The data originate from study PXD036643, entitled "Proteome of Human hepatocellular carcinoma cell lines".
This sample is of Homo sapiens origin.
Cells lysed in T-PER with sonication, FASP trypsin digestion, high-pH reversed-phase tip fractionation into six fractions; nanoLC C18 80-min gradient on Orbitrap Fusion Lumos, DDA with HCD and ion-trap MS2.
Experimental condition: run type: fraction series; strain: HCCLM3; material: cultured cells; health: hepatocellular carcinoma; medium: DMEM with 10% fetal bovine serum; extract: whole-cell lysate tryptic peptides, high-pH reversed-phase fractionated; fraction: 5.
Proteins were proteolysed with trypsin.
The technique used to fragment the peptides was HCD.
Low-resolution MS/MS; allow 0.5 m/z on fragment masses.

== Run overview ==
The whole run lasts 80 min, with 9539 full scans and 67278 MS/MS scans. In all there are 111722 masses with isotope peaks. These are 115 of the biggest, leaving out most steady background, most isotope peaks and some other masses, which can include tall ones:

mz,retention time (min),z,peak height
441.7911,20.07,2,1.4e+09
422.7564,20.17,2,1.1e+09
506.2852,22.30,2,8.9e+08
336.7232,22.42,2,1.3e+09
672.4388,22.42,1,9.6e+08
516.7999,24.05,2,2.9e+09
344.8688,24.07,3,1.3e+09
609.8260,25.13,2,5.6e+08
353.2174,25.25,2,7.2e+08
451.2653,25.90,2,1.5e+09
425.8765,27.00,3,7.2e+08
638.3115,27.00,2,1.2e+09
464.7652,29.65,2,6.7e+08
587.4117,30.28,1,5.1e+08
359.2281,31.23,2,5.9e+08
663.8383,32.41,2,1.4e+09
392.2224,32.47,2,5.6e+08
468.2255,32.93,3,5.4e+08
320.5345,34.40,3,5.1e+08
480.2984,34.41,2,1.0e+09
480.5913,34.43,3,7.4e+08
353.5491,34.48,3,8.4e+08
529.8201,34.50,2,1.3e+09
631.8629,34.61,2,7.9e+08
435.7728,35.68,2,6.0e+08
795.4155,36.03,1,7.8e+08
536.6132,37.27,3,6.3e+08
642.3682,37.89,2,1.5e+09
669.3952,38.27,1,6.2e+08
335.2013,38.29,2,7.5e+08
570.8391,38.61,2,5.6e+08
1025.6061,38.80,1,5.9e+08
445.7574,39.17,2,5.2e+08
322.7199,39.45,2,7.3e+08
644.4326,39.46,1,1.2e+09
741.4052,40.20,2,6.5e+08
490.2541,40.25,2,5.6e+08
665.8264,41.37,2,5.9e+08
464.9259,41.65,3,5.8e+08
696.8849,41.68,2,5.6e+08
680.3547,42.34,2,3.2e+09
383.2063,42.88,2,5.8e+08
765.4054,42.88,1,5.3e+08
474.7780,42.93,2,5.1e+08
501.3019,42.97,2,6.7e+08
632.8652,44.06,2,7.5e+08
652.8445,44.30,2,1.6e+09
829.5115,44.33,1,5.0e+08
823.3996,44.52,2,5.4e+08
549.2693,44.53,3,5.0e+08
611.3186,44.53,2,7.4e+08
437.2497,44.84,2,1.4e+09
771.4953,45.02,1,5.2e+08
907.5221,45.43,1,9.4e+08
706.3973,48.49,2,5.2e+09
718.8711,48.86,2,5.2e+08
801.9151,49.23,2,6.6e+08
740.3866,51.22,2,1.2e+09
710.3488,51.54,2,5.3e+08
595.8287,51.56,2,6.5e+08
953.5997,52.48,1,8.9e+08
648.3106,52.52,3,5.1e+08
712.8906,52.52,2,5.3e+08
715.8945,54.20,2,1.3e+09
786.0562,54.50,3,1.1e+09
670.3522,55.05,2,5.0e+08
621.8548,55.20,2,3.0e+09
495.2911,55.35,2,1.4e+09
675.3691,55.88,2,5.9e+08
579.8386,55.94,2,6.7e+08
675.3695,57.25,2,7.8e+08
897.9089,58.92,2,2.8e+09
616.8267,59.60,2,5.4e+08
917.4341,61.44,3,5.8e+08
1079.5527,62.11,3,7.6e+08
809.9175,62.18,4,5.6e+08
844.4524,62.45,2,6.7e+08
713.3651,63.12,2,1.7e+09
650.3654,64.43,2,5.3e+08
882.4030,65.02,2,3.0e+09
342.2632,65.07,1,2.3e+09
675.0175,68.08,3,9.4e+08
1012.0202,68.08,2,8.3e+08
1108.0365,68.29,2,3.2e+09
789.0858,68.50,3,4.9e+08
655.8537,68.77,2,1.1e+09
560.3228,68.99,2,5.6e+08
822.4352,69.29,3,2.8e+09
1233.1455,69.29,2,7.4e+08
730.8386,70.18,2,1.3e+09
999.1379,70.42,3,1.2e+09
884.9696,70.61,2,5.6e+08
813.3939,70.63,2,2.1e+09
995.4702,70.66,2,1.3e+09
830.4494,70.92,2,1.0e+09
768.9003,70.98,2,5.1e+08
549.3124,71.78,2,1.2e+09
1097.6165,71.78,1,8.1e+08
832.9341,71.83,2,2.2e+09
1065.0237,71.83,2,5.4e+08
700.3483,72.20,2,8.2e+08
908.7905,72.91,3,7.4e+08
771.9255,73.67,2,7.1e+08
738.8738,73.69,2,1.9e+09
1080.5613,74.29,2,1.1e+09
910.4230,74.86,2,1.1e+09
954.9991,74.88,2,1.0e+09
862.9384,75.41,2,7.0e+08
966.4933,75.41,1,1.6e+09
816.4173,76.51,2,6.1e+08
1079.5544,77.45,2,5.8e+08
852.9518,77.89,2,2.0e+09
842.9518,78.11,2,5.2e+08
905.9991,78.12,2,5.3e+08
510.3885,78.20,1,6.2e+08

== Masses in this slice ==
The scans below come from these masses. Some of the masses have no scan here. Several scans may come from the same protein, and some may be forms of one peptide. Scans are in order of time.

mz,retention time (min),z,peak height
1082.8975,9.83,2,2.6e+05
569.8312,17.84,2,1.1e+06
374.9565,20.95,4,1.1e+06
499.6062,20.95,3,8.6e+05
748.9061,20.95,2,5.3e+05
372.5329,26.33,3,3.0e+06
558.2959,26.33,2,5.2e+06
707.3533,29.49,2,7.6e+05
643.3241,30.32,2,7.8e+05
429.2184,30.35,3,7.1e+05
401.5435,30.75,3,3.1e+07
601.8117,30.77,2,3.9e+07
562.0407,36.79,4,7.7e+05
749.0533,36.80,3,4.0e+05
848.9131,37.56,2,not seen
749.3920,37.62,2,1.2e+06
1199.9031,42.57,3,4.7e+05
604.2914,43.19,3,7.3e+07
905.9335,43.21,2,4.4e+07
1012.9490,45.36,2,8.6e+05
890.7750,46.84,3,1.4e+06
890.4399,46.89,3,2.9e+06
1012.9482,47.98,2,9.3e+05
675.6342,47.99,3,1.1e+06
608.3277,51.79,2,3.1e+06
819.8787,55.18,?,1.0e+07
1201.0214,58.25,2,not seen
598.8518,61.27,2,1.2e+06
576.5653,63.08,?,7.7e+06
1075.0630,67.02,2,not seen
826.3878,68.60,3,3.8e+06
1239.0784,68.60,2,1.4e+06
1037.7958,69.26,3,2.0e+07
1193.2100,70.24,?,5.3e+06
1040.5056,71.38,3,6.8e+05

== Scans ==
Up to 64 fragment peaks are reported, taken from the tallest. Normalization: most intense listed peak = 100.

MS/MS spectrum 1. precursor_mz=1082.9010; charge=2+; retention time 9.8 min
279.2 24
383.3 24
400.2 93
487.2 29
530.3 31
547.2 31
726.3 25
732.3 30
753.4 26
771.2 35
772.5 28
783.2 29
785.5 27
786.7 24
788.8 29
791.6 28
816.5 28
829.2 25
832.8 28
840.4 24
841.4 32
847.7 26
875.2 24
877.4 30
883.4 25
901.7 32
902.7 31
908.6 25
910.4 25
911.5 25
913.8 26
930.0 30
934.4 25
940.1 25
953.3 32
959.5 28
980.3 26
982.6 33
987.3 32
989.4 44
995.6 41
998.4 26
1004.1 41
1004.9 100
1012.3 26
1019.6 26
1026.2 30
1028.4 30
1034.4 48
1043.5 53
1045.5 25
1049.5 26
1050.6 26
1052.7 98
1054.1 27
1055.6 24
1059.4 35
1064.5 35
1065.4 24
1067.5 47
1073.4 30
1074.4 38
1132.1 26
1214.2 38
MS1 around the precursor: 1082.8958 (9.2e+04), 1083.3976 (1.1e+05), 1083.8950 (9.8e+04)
Shortlist: unknown

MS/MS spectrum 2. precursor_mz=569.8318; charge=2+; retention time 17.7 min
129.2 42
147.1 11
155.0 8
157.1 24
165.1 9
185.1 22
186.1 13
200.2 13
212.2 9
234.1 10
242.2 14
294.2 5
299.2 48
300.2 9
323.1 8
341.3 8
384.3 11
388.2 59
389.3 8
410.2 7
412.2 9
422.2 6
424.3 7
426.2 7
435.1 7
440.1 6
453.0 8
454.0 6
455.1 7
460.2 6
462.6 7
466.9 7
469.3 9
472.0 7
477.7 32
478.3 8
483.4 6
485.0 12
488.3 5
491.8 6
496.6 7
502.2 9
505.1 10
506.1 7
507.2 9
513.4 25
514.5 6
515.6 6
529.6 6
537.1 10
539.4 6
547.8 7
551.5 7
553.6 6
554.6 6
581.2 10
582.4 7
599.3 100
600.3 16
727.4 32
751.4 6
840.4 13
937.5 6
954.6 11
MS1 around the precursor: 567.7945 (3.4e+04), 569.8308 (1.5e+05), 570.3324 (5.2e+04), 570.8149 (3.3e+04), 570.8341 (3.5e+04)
Shortlist:
1. LANLKPNPGSK: firm
Peak assignments:
- 129.2: y1-H2O
- 147.1: y1
- 157.1: a2
- 185.1: b2
- 234.1: y2
- 299.2: b3
- 384.3: a4
- 388.2: y4
- 389.3: y4 isotope
- 412.2: b4
- 477.7: y9^2+
- 502.2: y5
- 513.4: y10^2+
- 581.2: y6-H2O
- 599.3: y6
- 600.3: y6 isotope
- 727.4: y7
- 751.4: b7
- 840.4: y8
- 937.5: y9-NH3
- 954.6: y9

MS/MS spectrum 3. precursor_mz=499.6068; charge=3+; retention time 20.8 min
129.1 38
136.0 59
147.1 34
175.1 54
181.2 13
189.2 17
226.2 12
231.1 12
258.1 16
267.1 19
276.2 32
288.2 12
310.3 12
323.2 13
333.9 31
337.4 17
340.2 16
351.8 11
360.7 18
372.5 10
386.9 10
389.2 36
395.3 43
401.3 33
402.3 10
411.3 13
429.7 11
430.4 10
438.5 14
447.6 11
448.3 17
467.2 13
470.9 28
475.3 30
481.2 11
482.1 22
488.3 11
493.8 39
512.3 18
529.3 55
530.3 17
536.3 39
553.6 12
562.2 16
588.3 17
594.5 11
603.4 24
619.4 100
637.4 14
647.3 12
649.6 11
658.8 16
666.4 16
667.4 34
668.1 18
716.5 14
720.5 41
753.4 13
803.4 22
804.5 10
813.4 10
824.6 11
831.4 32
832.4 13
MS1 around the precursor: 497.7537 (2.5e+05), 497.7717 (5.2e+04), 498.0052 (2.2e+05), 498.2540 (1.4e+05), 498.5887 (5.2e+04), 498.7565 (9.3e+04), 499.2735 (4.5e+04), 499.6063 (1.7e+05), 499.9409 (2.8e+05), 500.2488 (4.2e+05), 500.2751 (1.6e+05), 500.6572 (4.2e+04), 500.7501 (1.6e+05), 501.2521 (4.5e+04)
Shortlist:
1. YQRPQASHQLLR: firm
Peak assignments:
- 136.0: imm(Y)
- 175.1: y1
- 288.2: y2
- 333.9: y5^2+
- 337.4: b5^2+
- 401.3: y3
- 402.3: y3 isotope
- 448.3: b3
- 493.8: p-H2O^3+
- 512.3: y4-NH3
- 529.3: y4
- 530.3: y4 isotope
- 603.4: y10^2+
- 666.4: y5
- 667.4: y11^2+
- 753.4: y6
- 824.6: y7
- 831.4: b7
- 832.4: b7 isotope

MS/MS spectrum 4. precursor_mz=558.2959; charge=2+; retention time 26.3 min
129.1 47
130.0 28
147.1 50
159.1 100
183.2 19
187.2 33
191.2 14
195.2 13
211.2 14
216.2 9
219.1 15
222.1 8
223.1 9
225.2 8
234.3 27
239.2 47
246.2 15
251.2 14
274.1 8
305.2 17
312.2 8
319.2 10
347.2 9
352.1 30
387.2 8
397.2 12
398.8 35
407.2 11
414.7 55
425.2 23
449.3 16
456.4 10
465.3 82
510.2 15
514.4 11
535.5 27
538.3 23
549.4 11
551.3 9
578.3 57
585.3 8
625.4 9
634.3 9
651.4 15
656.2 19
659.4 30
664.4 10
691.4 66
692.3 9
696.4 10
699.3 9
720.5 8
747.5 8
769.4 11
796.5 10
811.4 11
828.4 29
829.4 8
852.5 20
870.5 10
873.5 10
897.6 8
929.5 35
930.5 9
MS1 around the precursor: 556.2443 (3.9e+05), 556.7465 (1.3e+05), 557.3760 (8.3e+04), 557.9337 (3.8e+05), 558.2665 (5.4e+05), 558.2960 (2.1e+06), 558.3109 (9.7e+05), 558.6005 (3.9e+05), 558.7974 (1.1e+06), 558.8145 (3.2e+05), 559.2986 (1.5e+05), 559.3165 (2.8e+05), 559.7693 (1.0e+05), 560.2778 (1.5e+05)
Shortlist:
1. SVTHLLC(+57.02)ASK: firm
Peak assignments:
- 129.1: y1-H2O
- 147.1: y1
- 159.1: a2
- 187.2: b2
- 234.3: y2
- 305.2: y3
- 397.2: a4
- 407.2: b4-H2O
- 414.7: y7^2+
- 425.2: b4
- 465.3: y4 or y8^2+
- 538.3: b5
- 549.4: p-H2O^2+
- 578.3: y5
- 651.4: b6
- 691.4: y6
- 692.3: y6 isotope
- 811.4: b7
- 828.4: y7
- 829.4: y7 isotope
- 929.5: y8
- 930.5: y8 isotope

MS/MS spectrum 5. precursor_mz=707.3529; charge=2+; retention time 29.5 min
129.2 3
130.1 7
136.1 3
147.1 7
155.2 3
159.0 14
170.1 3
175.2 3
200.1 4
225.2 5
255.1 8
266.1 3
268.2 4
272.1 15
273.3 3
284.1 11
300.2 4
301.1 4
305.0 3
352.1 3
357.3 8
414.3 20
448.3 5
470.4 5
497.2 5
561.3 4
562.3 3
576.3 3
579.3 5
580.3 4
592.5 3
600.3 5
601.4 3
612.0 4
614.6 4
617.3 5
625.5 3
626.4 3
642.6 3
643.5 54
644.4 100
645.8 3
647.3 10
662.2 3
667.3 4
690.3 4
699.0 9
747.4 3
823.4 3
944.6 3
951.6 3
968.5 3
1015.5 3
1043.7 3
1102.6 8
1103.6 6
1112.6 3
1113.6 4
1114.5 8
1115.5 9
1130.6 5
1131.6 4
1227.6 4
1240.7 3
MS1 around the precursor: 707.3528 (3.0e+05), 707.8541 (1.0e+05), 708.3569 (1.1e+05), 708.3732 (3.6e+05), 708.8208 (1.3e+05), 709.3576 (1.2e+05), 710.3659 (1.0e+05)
Shortlist:
1. WLYQRPQASHQ: firm
Peak assignments:
- 129.2: y1-H2O
- 130.1: y1-NH3
- 136.1: imm(Y)
- 147.1: y1
- 266.1: y2-H2O
- 272.1: a2
- 284.1: y2
- 300.2: b2
- 667.3: y6
- 747.4: b5
- 823.4: y7
- 944.6: a7
- 951.6: y8
- 1043.7: b8
- 1112.6: b9-H2O
- 1113.6: b9-NH3
- 1114.5: y9
- 1130.6: b9
- 1131.6: b9 isotope
- 1227.6: y10

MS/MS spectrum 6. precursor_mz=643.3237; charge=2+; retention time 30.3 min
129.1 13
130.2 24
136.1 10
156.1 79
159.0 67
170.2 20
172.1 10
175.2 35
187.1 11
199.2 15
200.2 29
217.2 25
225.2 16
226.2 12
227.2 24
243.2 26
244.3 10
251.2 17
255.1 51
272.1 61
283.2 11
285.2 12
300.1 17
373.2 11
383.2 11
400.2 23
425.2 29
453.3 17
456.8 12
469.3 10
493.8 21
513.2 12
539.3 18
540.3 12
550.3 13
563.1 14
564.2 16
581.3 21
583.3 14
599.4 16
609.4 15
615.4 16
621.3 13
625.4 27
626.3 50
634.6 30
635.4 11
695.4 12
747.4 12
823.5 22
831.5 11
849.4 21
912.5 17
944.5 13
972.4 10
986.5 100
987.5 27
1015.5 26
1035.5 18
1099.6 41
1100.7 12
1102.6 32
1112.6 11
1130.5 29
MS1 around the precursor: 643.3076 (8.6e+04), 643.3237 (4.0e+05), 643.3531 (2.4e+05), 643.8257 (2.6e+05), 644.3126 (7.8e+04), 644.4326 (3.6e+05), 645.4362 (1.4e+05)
Compared with scan 5, the neutral mass is about 128.06 Da lighter. The peaks in common include that scan's b2, b5 and b9. Shifted by that mass: scan 5's y2 to 156.1 (y1 here), y6 to 539.3 (y5 here), y7 to 695.4 (y6 here), y8 to 823.5 (y7 here), y9 to 986.5 (y8 here).
Shortlist:
1. WLYQRPQASH: firm
Peak assignments:
- 136.1: imm(Y)
- 156.1: y1
- 243.2: y2
- 272.1: a2
- 300.1: b2
- 425.2: y4-NH3
- 493.8: y8^2+
- 539.3: y5
- 550.3: y9^2+
- 634.6: p-H2O^2+
- 695.4: y6
- 747.4: b5
- 823.5: y7
- 944.5: a7
- 972.4: b7
- 986.5: y8
- 987.5: y8 isotope
- 1099.6: y9
- 1100.7: y9 isotope
- 1112.6: b9-H2O
- 1130.5: b9

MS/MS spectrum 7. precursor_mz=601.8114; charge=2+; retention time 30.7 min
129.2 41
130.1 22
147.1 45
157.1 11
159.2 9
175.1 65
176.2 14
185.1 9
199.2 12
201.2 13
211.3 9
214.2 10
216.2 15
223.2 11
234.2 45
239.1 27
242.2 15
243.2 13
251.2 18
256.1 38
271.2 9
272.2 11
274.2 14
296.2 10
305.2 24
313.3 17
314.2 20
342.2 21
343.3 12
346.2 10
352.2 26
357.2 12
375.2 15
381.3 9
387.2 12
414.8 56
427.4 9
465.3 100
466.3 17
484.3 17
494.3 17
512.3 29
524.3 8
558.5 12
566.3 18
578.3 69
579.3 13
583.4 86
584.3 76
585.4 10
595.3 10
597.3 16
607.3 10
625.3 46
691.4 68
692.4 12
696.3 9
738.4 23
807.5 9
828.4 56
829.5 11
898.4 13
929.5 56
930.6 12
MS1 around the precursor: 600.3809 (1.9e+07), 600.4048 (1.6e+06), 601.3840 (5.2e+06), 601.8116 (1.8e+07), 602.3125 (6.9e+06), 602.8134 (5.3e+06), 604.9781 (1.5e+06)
Compared with scan 4, this peptide measures about 87.03 Da heavier. Recurring here: that scan's y2, y3, y5, y6, y7, y7^2+ and y8. Shifted by that mass: scan 4's b2 to 274.2 (b3 here), b4 to 512.3 (b5 here), b5 to 625.3 (b6 here), b6 to 738.4 (b7 here), b7 to 898.4 (b8 here).
Shortlist:
1. SSVTHLLC(+57.02)ASK: firm
Peak assignments:
- 129.2: y1-H2O
- 147.1: y1 or a2
- 157.1: b2-H2O
- 175.1: b2
- 216.2: y2-H2O
- 234.2: y2
- 256.1: b3-H2O
- 274.2: b3
- 305.2: y3
- 346.2: y6^2+
- 357.2: b4-H2O
- 375.2: b4
- 414.8: y7^2+
- 465.3: y4
- 466.3: y4 isotope
- 494.3: b5-H2O
- 512.3: b5
- 558.5: y10^2+
- 578.3: y5
- 579.3: y5 isotope
- 607.3: b6-H2O
- 625.3: b6
- 691.4: y6
- 692.4: y6 isotope
- 738.4: b7
- 828.4: y7
- 829.5: y7 isotope
- 898.4: b8
- 929.5: y8
- 930.6: y8 isotope

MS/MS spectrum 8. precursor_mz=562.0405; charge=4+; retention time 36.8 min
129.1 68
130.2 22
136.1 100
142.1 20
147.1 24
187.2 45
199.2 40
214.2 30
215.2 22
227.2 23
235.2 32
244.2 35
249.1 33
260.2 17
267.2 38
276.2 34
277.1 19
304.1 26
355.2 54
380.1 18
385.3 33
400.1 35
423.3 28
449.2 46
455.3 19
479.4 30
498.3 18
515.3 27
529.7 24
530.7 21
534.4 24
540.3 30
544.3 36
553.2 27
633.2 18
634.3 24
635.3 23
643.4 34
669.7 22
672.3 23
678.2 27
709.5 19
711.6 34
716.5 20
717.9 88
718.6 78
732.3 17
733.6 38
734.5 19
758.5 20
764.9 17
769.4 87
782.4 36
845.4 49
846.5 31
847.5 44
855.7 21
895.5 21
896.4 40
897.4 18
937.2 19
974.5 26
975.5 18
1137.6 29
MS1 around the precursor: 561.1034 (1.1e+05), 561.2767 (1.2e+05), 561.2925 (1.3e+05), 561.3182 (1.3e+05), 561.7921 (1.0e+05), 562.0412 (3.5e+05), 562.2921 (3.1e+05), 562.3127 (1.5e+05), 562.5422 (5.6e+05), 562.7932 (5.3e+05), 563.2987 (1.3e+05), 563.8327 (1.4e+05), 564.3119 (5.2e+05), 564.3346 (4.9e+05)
Shortlist:
1. ITGTYFKPSLYESDKDRPK: firm
Peak assignments:
- 129.1: y1-H2O
- 136.1: imm(Y)
- 147.1: y1
- 187.2: a2
- 227.2: y2-NH3
- 244.2: y2
- 355.2: b4-H2O
- 380.1: y9^3+ or y6^2+
- 400.1: y3
- 423.3: y7^2+
- 498.3: b9^2+ or y4-NH3
- 515.3: y4
- 643.4: y5
- 669.7: y11^2+
- 711.6: y18^3+
- 717.9: y12^2+
- 758.5: y6
- 782.4: y13^2+
- 845.4: y7
- 846.5: y7 isotope
- 855.7: y14^2+
- 937.2: y15^2+
- 974.5: y8
- 975.5: y8 isotope
- 1137.6: y9

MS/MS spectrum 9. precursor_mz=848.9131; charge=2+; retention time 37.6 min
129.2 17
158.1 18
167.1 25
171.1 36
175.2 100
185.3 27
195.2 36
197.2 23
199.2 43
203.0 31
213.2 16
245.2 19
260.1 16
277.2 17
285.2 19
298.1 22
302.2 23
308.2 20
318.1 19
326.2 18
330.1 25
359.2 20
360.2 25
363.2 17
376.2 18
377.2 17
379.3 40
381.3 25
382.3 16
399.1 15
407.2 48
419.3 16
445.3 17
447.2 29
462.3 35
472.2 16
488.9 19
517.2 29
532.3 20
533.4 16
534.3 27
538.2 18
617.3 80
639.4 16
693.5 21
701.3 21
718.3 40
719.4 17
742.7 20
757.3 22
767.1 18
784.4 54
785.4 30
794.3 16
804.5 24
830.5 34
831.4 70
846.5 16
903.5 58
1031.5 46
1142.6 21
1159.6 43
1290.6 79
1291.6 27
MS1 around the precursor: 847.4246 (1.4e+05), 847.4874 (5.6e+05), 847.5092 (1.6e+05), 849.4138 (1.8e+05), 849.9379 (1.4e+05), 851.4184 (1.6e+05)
Shortlist:
1. VLGHMQQGGAPSPFDR: firm
Peak assignments:
- 158.1: y1-NH3
- 175.2: y1
- 185.3: a2
- 195.2: b2-H2O
- 213.2: b2
- 379.3: a4
- 407.2: b4
- 419.3: y3-H2O
- 517.2: y4-NH3
- 534.3: y4
- 538.2: b5
- 701.3: y6-NH3
- 718.3: y6
- 719.4: y6 isotope
- 794.3: b7
- 846.5: y8
- 903.5: y9
- 1031.5: y10
- 1142.6: y11-NH3
- 1159.6: y11
- 1290.6: y12
- 1291.6: y12 isotope

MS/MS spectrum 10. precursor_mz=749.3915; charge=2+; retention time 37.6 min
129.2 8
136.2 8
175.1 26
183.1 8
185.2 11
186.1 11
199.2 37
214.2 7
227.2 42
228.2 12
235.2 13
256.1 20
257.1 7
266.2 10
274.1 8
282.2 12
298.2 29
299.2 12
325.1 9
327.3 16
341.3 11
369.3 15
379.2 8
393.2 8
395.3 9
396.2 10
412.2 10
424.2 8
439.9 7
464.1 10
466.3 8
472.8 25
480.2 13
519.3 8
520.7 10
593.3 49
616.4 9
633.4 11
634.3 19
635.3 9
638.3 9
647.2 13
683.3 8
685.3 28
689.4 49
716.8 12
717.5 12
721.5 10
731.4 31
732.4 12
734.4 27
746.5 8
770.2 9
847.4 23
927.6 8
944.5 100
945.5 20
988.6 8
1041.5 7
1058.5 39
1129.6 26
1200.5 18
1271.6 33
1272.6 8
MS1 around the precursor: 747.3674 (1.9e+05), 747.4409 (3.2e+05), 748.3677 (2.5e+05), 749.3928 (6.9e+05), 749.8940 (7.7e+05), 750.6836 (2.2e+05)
Shortlist:
1. ILAAANPISGHYDR: firm
Peak assignments:
- 136.2: imm(Y)
- 175.1: y1
- 199.2: a2
- 227.2: b2
- 298.2: b3
- 341.3: a4
- 369.3: b4
- 424.2: y7^2+
- 472.8: y8^2+
- 633.4: b7-H2O
- 634.3: b7-NH3
- 635.3: b7-NH3 isotope
- 647.2: y5
- 734.4: y6
- 746.5: b8-H2O
- 847.4: y7
- 927.6: y8-NH3
- 944.5: y8
- 945.5: y8 isotope
- 1041.5: y9-NH3
- 1058.5: y9
- 1129.6: y10
- 1200.5: y11
- 1271.6: y12
- 1272.6: y12 isotope

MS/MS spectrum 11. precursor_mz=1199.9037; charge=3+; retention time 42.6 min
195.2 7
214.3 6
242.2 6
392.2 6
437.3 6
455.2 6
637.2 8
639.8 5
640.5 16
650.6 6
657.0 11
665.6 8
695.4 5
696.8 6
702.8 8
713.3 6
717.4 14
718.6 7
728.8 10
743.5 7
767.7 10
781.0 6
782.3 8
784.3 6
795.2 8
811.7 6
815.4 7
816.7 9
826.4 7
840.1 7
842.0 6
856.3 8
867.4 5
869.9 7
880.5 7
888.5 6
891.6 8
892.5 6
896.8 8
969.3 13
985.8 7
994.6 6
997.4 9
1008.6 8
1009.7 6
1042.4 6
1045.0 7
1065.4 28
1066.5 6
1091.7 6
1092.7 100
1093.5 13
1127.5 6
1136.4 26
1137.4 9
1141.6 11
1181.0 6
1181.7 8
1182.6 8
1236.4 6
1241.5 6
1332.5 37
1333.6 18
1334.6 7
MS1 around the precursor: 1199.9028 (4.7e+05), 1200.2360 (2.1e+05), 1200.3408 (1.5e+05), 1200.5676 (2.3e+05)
Shortlist:
1. KLQLGTSQEGQGQTASHGELLTPVAGGPAAGC(+57.02)C(+57.02)C(+57.02)R picked at isotope +1: good
Peak assignments:
- 392.2: y6^2+
- 455.2: a4
- 637.2: y4-H2O
- 717.4: y14^2+
- 728.8: b14^2+
- 969.3: b19^2+
- 1042.4: b10
- 1065.4: y10
- 1066.5: y10 isotope
- 1136.4: y11
- 1137.4: y11 isotope
- 1141.6: b34^3+
- 1181.7: b23^2+
- 1332.5: y13
- 1333.6: y13 isotope

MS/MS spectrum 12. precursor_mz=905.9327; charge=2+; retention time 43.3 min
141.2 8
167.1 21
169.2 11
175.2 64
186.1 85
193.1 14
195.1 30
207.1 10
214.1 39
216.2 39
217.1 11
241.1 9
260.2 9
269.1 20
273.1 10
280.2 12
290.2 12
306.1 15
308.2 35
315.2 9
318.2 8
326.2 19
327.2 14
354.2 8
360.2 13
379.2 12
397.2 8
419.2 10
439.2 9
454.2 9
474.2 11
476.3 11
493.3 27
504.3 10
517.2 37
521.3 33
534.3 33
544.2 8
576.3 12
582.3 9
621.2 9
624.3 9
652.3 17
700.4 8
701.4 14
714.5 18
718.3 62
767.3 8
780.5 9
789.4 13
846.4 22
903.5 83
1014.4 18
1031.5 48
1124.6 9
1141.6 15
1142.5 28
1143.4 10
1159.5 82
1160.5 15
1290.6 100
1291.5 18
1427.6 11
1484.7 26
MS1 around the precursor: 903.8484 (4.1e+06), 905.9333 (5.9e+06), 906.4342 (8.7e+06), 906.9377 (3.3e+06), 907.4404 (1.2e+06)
Against scan 9, the neutral mass is about 114.04 Da heavier. Shared peaks include that scan's y1, y4, y6, y8, y9, y10, y11 and y12. Shifted by that mass: that scan's b2 to 327.2 (b3 here), b4 to 521.3 (b5 here), b5 to 652.3 (b6 here).
Shortlist:
1. NVLGHMQQGGAPSPFDR: firm
Peak assignments:
- 175.2: y1
- 186.1: a2
- 214.1: b2
- 273.1: y2-NH3
- 290.2: y2
- 327.2: b3
- 419.2: y3-H2O
- 493.3: a5
- 504.3: b5-NH3
- 517.2: y4-NH3
- 521.3: b5
- 534.3: y4
- 621.2: y5
- 624.3: a6
- 652.3: b6
- 700.4: y6-H2O
- 701.4: y6-NH3
- 714.5: y13^2+
- 718.3: y6
- 780.5: b7
- 789.4: y7
- 846.4: y8
- 903.5: y9
- 1014.4: y10-NH3
- 1031.5: y10
- 1142.5: y11-NH3
- 1143.4: y11-NH3 isotope
- 1159.5: y11
- 1160.5: y11 isotope
- 1290.6: y12
- 1291.5: y12 isotope
- 1427.6: y13
- 1484.7: y14

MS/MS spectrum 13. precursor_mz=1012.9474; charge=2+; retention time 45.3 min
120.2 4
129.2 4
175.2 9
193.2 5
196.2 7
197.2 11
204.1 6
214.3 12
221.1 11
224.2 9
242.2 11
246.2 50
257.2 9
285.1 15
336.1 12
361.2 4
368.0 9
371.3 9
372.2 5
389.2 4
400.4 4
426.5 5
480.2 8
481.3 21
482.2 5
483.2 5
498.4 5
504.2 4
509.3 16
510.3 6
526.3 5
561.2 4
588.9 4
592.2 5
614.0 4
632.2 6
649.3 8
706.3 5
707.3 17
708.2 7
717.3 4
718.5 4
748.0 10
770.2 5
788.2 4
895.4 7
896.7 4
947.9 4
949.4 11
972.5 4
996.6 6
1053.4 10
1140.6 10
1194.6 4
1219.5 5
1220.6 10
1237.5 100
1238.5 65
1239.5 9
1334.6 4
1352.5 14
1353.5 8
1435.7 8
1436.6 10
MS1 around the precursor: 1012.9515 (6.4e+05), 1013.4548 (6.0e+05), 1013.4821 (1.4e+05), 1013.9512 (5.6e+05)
Shortlist:
1. QLFHM(+15.99)DPSGTFVQC(+57.02)DAR: firm
Peak assignments:
- 120.2: imm(F)
- 175.2: y1
- 214.3: a2
- 224.2: b2-H2O
- 242.2: b2
- 246.2: y2
- 371.3: b3-H2O
- 389.2: b3
- 498.4: a4
- 504.2: y4-NH3
- 509.3: b4-NH3
- 510.3: b4-NH3 isotope
- 526.3: b4
- 632.2: y5-NH3
- 649.3: y5
- 770.2: b6-H2O
- 788.2: b6
- 895.4: y7
- 949.4: y16^2+
- 972.5: b8
- 996.6: y8
- 1053.4: y9
- 1140.6: y10
- 1219.5: y11-H2O
- 1220.6: y11-NH3
- 1237.5: y11
- 1238.5: y11 isotope
- 1334.6: y12-H2O
- 1352.5: y12
- 1353.5: y12 isotope

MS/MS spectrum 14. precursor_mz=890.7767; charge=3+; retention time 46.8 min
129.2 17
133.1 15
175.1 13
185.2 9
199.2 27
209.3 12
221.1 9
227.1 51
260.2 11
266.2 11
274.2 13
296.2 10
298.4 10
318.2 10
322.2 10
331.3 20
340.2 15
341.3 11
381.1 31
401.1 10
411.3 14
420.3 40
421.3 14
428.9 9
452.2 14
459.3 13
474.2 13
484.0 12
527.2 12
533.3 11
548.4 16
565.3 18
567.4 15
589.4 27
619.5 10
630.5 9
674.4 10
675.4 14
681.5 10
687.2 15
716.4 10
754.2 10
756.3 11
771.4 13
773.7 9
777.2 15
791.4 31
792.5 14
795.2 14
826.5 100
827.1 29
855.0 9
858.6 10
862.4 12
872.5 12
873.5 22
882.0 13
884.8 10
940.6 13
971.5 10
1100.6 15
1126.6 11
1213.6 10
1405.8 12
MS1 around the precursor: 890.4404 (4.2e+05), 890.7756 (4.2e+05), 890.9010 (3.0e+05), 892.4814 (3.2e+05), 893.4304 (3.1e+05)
Shortlist:
1. LLLAHGADPSEC(+57.02)PAHESLTHIC(+57.02)LK picked at isotope +1: firm
Peak assignments:
- 199.2: a2
- 227.1: b2
- 260.2: y2
- 322.2: b3-H2O
- 340.2: b3
- 411.3: b4
- 420.3: y3
- 421.3: y3 isotope
- 533.3: y4
- 548.4: b5
- 619.5: y10^2+
- 681.5: b13^2+
- 771.4: y6
- 791.4: b8
- 792.5: b8 isotope
- 971.5: y8
- 1100.6: y9
- 1405.8: y12

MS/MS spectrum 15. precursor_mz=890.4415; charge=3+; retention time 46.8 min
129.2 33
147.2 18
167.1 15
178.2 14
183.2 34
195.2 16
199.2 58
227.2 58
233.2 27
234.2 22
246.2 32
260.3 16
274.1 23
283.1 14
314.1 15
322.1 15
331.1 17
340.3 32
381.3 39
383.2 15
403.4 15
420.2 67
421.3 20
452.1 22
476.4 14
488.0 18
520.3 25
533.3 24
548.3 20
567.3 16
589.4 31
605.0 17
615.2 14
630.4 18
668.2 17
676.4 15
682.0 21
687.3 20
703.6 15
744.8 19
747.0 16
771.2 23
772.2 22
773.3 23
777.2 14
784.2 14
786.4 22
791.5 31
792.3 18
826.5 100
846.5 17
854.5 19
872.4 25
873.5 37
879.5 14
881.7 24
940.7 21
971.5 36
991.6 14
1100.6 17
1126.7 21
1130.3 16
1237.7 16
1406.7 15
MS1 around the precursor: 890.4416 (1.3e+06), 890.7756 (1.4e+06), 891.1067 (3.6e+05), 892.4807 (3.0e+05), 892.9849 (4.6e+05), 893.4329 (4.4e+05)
Shortlist:
1. LLLAHGADPSEC(+57.02)PAHESLTHIC(+57.02)LK: firm
Peak assignments:
- 129.2: y1-H2O
- 147.2: y1
- 199.2: a2
- 227.2: b2
- 260.3: y2
- 340.3: b3
- 420.2: y3
- 421.3: y3 isotope
- 520.3: a5
- 533.3: y4
- 548.3: b5
- 567.3: b16^3+
- 676.4: b7
- 703.6: y12^2+
- 771.2: y6
- 773.3: b8-H2O
- 791.5: b8
- 971.5: y8
- 991.6: b19-H2O^2+
- 1100.6: y9
- 1130.3: y20^2+
- 1237.7: y10

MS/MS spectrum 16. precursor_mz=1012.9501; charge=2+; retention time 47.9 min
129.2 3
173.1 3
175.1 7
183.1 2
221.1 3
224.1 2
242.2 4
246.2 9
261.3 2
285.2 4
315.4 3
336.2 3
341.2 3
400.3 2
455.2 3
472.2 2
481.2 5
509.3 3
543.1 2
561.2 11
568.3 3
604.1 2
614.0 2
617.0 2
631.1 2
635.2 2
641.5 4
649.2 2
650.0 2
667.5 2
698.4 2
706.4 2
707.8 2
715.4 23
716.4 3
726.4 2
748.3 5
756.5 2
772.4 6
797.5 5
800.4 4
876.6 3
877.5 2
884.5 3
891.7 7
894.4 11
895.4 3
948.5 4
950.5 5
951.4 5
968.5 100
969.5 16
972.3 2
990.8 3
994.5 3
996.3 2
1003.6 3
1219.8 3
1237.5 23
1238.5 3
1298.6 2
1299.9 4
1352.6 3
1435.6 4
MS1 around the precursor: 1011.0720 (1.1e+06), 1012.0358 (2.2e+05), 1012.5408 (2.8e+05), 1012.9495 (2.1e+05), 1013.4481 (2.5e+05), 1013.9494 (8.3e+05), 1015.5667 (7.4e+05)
Same precursor as scan 13, but 3 min later. Recurring here: that scan's b2, y1, y2, y5, y7, y11 and y12.
Shortlist:
1. QLFHM(+15.99)DPSGTFVQC(+57.02)DAR: firm
Peak assignments:
- 175.1: y1
- 224.1: b2-H2O
- 242.2: b2
- 246.2: y2
- 509.3: b4-NH3
- 649.2: y5
- 748.3: y6
- 895.4: y7
- 1237.5: y11
- 1238.5: y11 isotope
- 1352.6: y12

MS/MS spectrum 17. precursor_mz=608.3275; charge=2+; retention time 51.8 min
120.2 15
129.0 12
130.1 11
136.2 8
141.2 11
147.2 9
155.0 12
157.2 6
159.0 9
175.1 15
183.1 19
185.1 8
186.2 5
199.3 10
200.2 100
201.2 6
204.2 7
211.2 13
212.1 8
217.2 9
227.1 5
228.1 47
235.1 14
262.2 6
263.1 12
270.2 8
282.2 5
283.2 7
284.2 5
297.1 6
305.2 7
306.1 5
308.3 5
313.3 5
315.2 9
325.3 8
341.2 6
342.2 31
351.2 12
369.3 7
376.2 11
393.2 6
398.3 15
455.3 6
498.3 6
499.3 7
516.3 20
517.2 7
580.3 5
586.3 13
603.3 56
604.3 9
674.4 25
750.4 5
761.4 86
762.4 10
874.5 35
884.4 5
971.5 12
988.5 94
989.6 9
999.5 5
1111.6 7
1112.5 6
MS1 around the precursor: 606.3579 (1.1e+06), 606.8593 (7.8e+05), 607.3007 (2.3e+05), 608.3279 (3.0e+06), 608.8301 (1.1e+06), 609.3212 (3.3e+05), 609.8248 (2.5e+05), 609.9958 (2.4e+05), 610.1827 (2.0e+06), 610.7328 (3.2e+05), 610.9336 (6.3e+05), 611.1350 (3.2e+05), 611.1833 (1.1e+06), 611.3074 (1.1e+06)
Shortlist:
1. NINLSAPIMSR: firm
Peak assignments:
- 157.2: y1-H2O
- 175.1: y1
- 200.2: a2
- 211.2: b2-NH3
- 228.1: b2
- 262.2: y2
- 325.3: b3-NH3
- 342.2: b3
- 376.2: y3-NH3
- 393.2: y3
- 455.3: b4
- 586.3: y5-NH3
- 603.3: y5
- 604.3: y5 isotope
- 674.4: y6
- 761.4: y7
- 762.4: y7 isotope
- 874.5: y8
- 971.5: y9-NH3
- 988.5: y9
- 989.6: y9 isotope

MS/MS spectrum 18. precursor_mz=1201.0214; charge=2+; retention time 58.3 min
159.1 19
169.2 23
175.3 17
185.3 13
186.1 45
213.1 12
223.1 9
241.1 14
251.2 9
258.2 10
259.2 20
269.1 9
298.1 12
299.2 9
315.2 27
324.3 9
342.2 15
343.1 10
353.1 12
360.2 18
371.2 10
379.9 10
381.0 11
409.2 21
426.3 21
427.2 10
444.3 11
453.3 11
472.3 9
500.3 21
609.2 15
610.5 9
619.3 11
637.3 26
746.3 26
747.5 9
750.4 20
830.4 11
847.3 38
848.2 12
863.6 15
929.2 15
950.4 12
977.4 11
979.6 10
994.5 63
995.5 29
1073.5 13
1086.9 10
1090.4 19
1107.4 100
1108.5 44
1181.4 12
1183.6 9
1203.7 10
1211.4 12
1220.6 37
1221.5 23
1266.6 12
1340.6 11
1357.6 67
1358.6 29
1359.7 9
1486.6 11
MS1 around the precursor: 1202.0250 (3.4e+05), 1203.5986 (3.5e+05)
Shortlist:
1. GQEETPSWEHILFTC(+57.02)C(+57.02)HNR: firm
Peak assignments:
- 159.1: imm(W)
- 169.2: b2-NH3
- 175.3: y1
- 186.1: b2
- 298.1: b3-NH3
- 315.2: b3
- 409.2: y3-NH3
- 426.3: y3
- 444.3: b4
- 746.3: y5
- 747.5: y5 isotope
- 830.4: y6-NH3
- 847.3: y6
- 848.2: y6 isotope
- 929.2: y14^2+
- 977.4: y7-NH3
- 979.6: y15^2+ or b16-H2O^2+
- 994.5: y7
- 995.5: y7 isotope
- 1107.4: y8
- 1108.5: y8 isotope
- 1220.6: y9
- 1221.5: y9 isotope
- 1266.6: a11
- 1357.6: y10
- 1358.6: y10 isotope
- 1486.6: y11

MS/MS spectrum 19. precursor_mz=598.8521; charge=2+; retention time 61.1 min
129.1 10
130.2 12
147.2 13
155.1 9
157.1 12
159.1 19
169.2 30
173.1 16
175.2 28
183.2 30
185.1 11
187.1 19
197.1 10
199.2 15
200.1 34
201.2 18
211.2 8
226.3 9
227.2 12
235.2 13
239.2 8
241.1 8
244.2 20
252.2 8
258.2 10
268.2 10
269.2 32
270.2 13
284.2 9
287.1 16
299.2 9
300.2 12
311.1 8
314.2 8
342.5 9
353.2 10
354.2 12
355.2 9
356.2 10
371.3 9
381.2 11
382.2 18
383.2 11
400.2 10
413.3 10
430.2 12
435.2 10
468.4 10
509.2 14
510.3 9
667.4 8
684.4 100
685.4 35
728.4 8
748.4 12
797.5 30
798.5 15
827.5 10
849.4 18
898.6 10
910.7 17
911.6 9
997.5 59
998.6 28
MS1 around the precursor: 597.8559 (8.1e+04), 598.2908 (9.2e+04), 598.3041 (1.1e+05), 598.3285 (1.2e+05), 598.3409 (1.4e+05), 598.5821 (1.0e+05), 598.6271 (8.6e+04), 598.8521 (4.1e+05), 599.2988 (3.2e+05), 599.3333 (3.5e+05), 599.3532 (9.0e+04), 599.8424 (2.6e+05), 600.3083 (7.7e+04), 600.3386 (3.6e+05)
Shortlist:
1. AQSIIPGILER: firm
Peak assignments:
- 157.1: y1-H2O
- 175.2: y1
- 183.2: b2-NH3
- 200.1: b2
- 269.2: b3-H2O
- 287.1: b3
- 382.2: b4-H2O
- 400.2: b4
- 667.4: b7
- 684.4: y6
- 685.4: y6 isotope
- 797.5: y7
- 798.5: y7 isotope
- 910.7: y8
- 911.6: y8 isotope
- 997.5: y9
- 998.6: y9 isotope

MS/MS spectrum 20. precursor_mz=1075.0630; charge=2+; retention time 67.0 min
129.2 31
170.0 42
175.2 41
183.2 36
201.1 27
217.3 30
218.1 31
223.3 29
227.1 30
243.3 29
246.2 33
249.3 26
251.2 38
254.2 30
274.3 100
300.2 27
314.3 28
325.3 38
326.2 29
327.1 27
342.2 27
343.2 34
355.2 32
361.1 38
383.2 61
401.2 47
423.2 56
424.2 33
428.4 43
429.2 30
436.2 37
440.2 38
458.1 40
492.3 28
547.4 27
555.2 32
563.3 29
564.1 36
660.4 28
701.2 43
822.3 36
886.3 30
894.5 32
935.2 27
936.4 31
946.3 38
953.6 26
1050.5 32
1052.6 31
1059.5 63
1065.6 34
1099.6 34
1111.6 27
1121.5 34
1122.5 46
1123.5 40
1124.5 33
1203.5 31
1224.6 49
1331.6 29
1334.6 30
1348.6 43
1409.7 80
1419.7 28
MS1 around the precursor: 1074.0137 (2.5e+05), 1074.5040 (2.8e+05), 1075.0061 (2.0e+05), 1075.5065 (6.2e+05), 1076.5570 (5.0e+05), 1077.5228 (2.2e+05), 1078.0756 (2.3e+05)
Shortlist:
1. LSAELLLGQLNAEHAEADVR: good
Peak assignments:
- 175.2: y1
- 183.2: b2-H2O
- 201.1: b2
- 254.2: b3-H2O
- 274.3: y2
- 383.2: b4-H2O
- 401.2: b4
- 547.4: y10-H2O^2+
- 660.4: y6
- 1111.6: y10
- 1224.6: y11
- 1334.6: y12-H2O or b13-H2O
- 1409.7: y13

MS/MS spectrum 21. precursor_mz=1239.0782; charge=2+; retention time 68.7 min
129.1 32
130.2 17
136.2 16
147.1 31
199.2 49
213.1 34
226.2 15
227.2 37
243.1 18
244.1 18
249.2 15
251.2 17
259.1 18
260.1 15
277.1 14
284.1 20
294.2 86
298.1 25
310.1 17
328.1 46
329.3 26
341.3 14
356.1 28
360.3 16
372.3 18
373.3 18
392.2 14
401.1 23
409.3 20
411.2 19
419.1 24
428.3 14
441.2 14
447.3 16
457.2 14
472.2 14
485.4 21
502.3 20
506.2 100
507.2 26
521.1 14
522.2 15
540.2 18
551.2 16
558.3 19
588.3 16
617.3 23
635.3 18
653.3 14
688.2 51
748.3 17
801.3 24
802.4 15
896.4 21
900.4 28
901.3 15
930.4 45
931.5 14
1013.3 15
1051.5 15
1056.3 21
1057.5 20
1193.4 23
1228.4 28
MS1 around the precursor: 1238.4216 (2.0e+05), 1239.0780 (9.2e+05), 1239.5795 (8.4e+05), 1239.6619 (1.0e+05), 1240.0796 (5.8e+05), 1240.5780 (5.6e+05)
Shortlist:
1. IIEEC(+57.02)VSQIVLHC(+57.02)SGMDPDFK: firm
Peak assignments:
- 129.1: y1-H2O
- 147.1: y1
- 199.2: a2
- 227.2: b2
- 277.1: y2-NH3
- 294.2: y2
- 328.1: a3
- 356.1: b3
- 392.2: y3-NH3
- 409.3: y3
- 457.2: a4
- 485.4: b4
- 506.2: y4
- 507.2: y4 isotope
- 617.3: a5
- 896.4: y8
- 1056.3: y9
- 1193.4: y10

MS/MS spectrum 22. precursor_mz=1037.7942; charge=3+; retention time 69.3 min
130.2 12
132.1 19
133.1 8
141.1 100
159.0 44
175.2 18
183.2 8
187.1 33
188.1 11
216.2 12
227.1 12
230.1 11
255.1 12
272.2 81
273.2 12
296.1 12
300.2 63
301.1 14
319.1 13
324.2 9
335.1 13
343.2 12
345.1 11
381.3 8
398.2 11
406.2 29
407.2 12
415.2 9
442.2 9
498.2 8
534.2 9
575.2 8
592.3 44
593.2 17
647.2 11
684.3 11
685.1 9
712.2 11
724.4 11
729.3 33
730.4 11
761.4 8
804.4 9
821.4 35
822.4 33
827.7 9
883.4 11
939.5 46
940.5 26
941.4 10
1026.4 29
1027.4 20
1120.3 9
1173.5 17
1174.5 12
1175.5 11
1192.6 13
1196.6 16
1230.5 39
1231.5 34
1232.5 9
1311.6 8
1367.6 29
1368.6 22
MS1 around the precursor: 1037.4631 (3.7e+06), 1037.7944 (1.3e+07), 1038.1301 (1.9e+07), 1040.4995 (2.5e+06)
Shortlist:
1. LWLDNTENDLNQGDDHGFSPLHWAC(+57.02)R picked at isotope +1: fair
2. LWLDNTENDLN(+0.98)QGDDHGFSPLHWAC(+57.02)R: speculative
3. LWLDN(+0.98)TENDLNQGDDHGFSPLHWAC(+57.02)R: speculative
4. LWLDNTEN(+0.98)DLNQGDDHGFSPLHWAC(+57.02)R: speculative
Peak assignments (first sequence):
- 159.0: imm(W)
- 175.2: y1
- 272.2: a2
- 300.2: b2
- 335.1: y2
- 406.2: y3
- 575.2: y4-NH3
- 592.3: y4
- 593.2: y4 isotope
- 729.3: y5
- 730.4: y5 isotope
- 939.5: y7
- 940.5: y7 isotope
- 1026.4: y8
- 1027.4: y8 isotope
- 1120.3: y19^2+
- 1173.5: y9
- 1174.5: y9 isotope
- 1196.6: b10-H2O
- 1230.5: y10
- 1231.5: y10 isotope
- 1311.6: b11-NH3
- 1367.6: y11
- 1368.6: y11 isotope

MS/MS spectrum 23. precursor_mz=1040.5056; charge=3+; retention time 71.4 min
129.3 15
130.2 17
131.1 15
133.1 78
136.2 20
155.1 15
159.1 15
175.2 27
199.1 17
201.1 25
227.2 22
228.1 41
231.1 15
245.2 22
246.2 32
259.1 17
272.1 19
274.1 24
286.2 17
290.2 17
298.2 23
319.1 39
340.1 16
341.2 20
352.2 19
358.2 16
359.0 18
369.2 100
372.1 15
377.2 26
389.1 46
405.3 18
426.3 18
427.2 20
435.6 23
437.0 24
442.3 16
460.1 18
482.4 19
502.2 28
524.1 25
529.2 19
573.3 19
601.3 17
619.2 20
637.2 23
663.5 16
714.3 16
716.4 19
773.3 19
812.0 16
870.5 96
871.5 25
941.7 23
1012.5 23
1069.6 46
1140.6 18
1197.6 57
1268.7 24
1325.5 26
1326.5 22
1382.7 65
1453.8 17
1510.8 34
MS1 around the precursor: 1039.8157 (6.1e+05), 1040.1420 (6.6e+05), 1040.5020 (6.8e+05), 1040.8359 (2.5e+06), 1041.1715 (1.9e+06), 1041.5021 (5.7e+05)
Shortlist:
1. SAC(+57.02)LDELSC(+57.02)EFLLAGAGGAGAGAAPGPHLPPR: firm
Peak assignments:
- 159.1: b2
- 175.2: y1
- 272.1: y2
- 274.1: b5^2+
- 319.1: b3
- 352.2: y3-NH3
- 369.2: y3
- 482.4: y4
- 529.2: b5-H2O
- 601.3: y5-H2O
- 619.2: y5
- 663.5: y15^2+
- 716.4: y6
- 773.3: y7
- 870.5: y8
- 871.5: y8 isotope
- 941.7: y9
- 1012.5: y10
- 1069.6: y11
- 1140.6: y12
- 1197.6: y13
- 1268.7: y14
- 1382.7: y16
- 1453.8: y17
- 1510.8: y18

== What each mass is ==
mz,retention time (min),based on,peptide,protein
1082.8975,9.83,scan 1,unknown,-
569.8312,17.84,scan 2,LANLKPNPGSK,MRPL15
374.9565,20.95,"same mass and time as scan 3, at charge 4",YQRPQASHQLLR,UROD
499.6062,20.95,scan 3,YQRPQASHQLLR,UROD
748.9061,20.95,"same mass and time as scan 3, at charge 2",YQRPQASHQLLR,UROD
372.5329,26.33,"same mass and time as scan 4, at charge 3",SVTHLLC(+57.02)ASK,SLC38A2
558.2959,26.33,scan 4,SVTHLLC(+57.02)ASK,SLC38A2
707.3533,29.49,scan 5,WLYQRPQASHQ,UROD
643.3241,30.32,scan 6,WLYQRPQASH,UROD
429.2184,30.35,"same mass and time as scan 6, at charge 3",WLYQRPQASH,UROD
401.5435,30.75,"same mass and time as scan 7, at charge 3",SSVTHLLC(+57.02)ASK,SLC38A2
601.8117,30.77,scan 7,SSVTHLLC(+57.02)ASK,SLC38A2
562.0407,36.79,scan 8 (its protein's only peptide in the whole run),ITGTYFKPSLYESDKDRPK,ALS2 (rests on one peptide)
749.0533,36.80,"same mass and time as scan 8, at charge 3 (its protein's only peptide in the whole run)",ITGTYFKPSLYESDKDRPK,ALS2 (rests on one peptide)
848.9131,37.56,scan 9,VLGHMQQGGAPSPFDR,PFKP
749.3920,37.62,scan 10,ILAAANPISGHYDR,MCM6
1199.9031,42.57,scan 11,KLQLGTSQEGQGQTASHGELLTPVAGGPAAGC(+57.02)C(+57.02)C(+57.02)R picked at isotope +1,CAMK1
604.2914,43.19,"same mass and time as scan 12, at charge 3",NVLGHMQQGGAPSPFDR,PFKP
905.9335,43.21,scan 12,NVLGHMQQGGAPSPFDR,PFKP
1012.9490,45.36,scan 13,QLFHM(+15.99)DPSGTFVQC(+57.02)DAR,PSMA5
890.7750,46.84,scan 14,LLLAHGADPSEC(+57.02)PAHESLTHIC(+57.02)LK picked at isotope +1,ASB6
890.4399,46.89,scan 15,LLLAHGADPSEC(+57.02)PAHESLTHIC(+57.02)LK,ASB6
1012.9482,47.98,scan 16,QLFHM(+15.99)DPSGTFVQC(+57.02)DAR,PSMA5
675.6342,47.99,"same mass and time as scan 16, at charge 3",QLFHM(+15.99)DPSGTFVQC(+57.02)DAR,PSMA5
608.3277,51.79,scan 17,NINLSAPIMSR,MCM6
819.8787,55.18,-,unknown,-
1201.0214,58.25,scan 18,GQEETPSWEHILFTC(+57.02)C(+57.02)HNR,NT5C
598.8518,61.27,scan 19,AQSIIPGILER,CLUH
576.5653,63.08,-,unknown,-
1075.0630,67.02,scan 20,LSAELLLGQLNAEHAEADVR,TAB1
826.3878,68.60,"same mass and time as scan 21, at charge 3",IIEEC(+57.02)VSQIVLHC(+57.02)SGMDPDFK,DIAPH2
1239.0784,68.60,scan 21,IIEEC(+57.02)VSQIVLHC(+57.02)SGMDPDFK,DIAPH2
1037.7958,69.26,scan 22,LWLDNTENDLNQGDDHGFSPLHWAC(+57.02)R picked at isotope +1 (modification uncertain),ILK
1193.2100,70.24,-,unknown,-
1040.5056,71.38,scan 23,SAC(+57.02)LDELSC(+57.02)EFLLAGAGGAGAGAAPGPHLPPR,UBE2Q1

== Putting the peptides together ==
- Scans 3, 5 and 6: 3 peptides of Uroporphyrinogen decarboxylase (UROD, P06132). These scans cover residues 180-193 of its 367 residues.
- Scans 4 and 7: 2 peptides of Sodium-coupled neutral amino acid symporter 2 (SLC38A2, Q96QD8). These scans cover residues 396-406 of its 506 residues.
- Scans 9 and 12: 2 peptides of ATP-dependent 6-phosphofructokinase, platelet type (PFKP, Q01813). These scans cover residues 667-683 of its 784 residues.
- Scans 10 and 17: 2 peptides of DNA replication licensing factor MCM6 (MCM6, Q14566). These scans cover residues 499-512 and 519-529 of its 821 residues.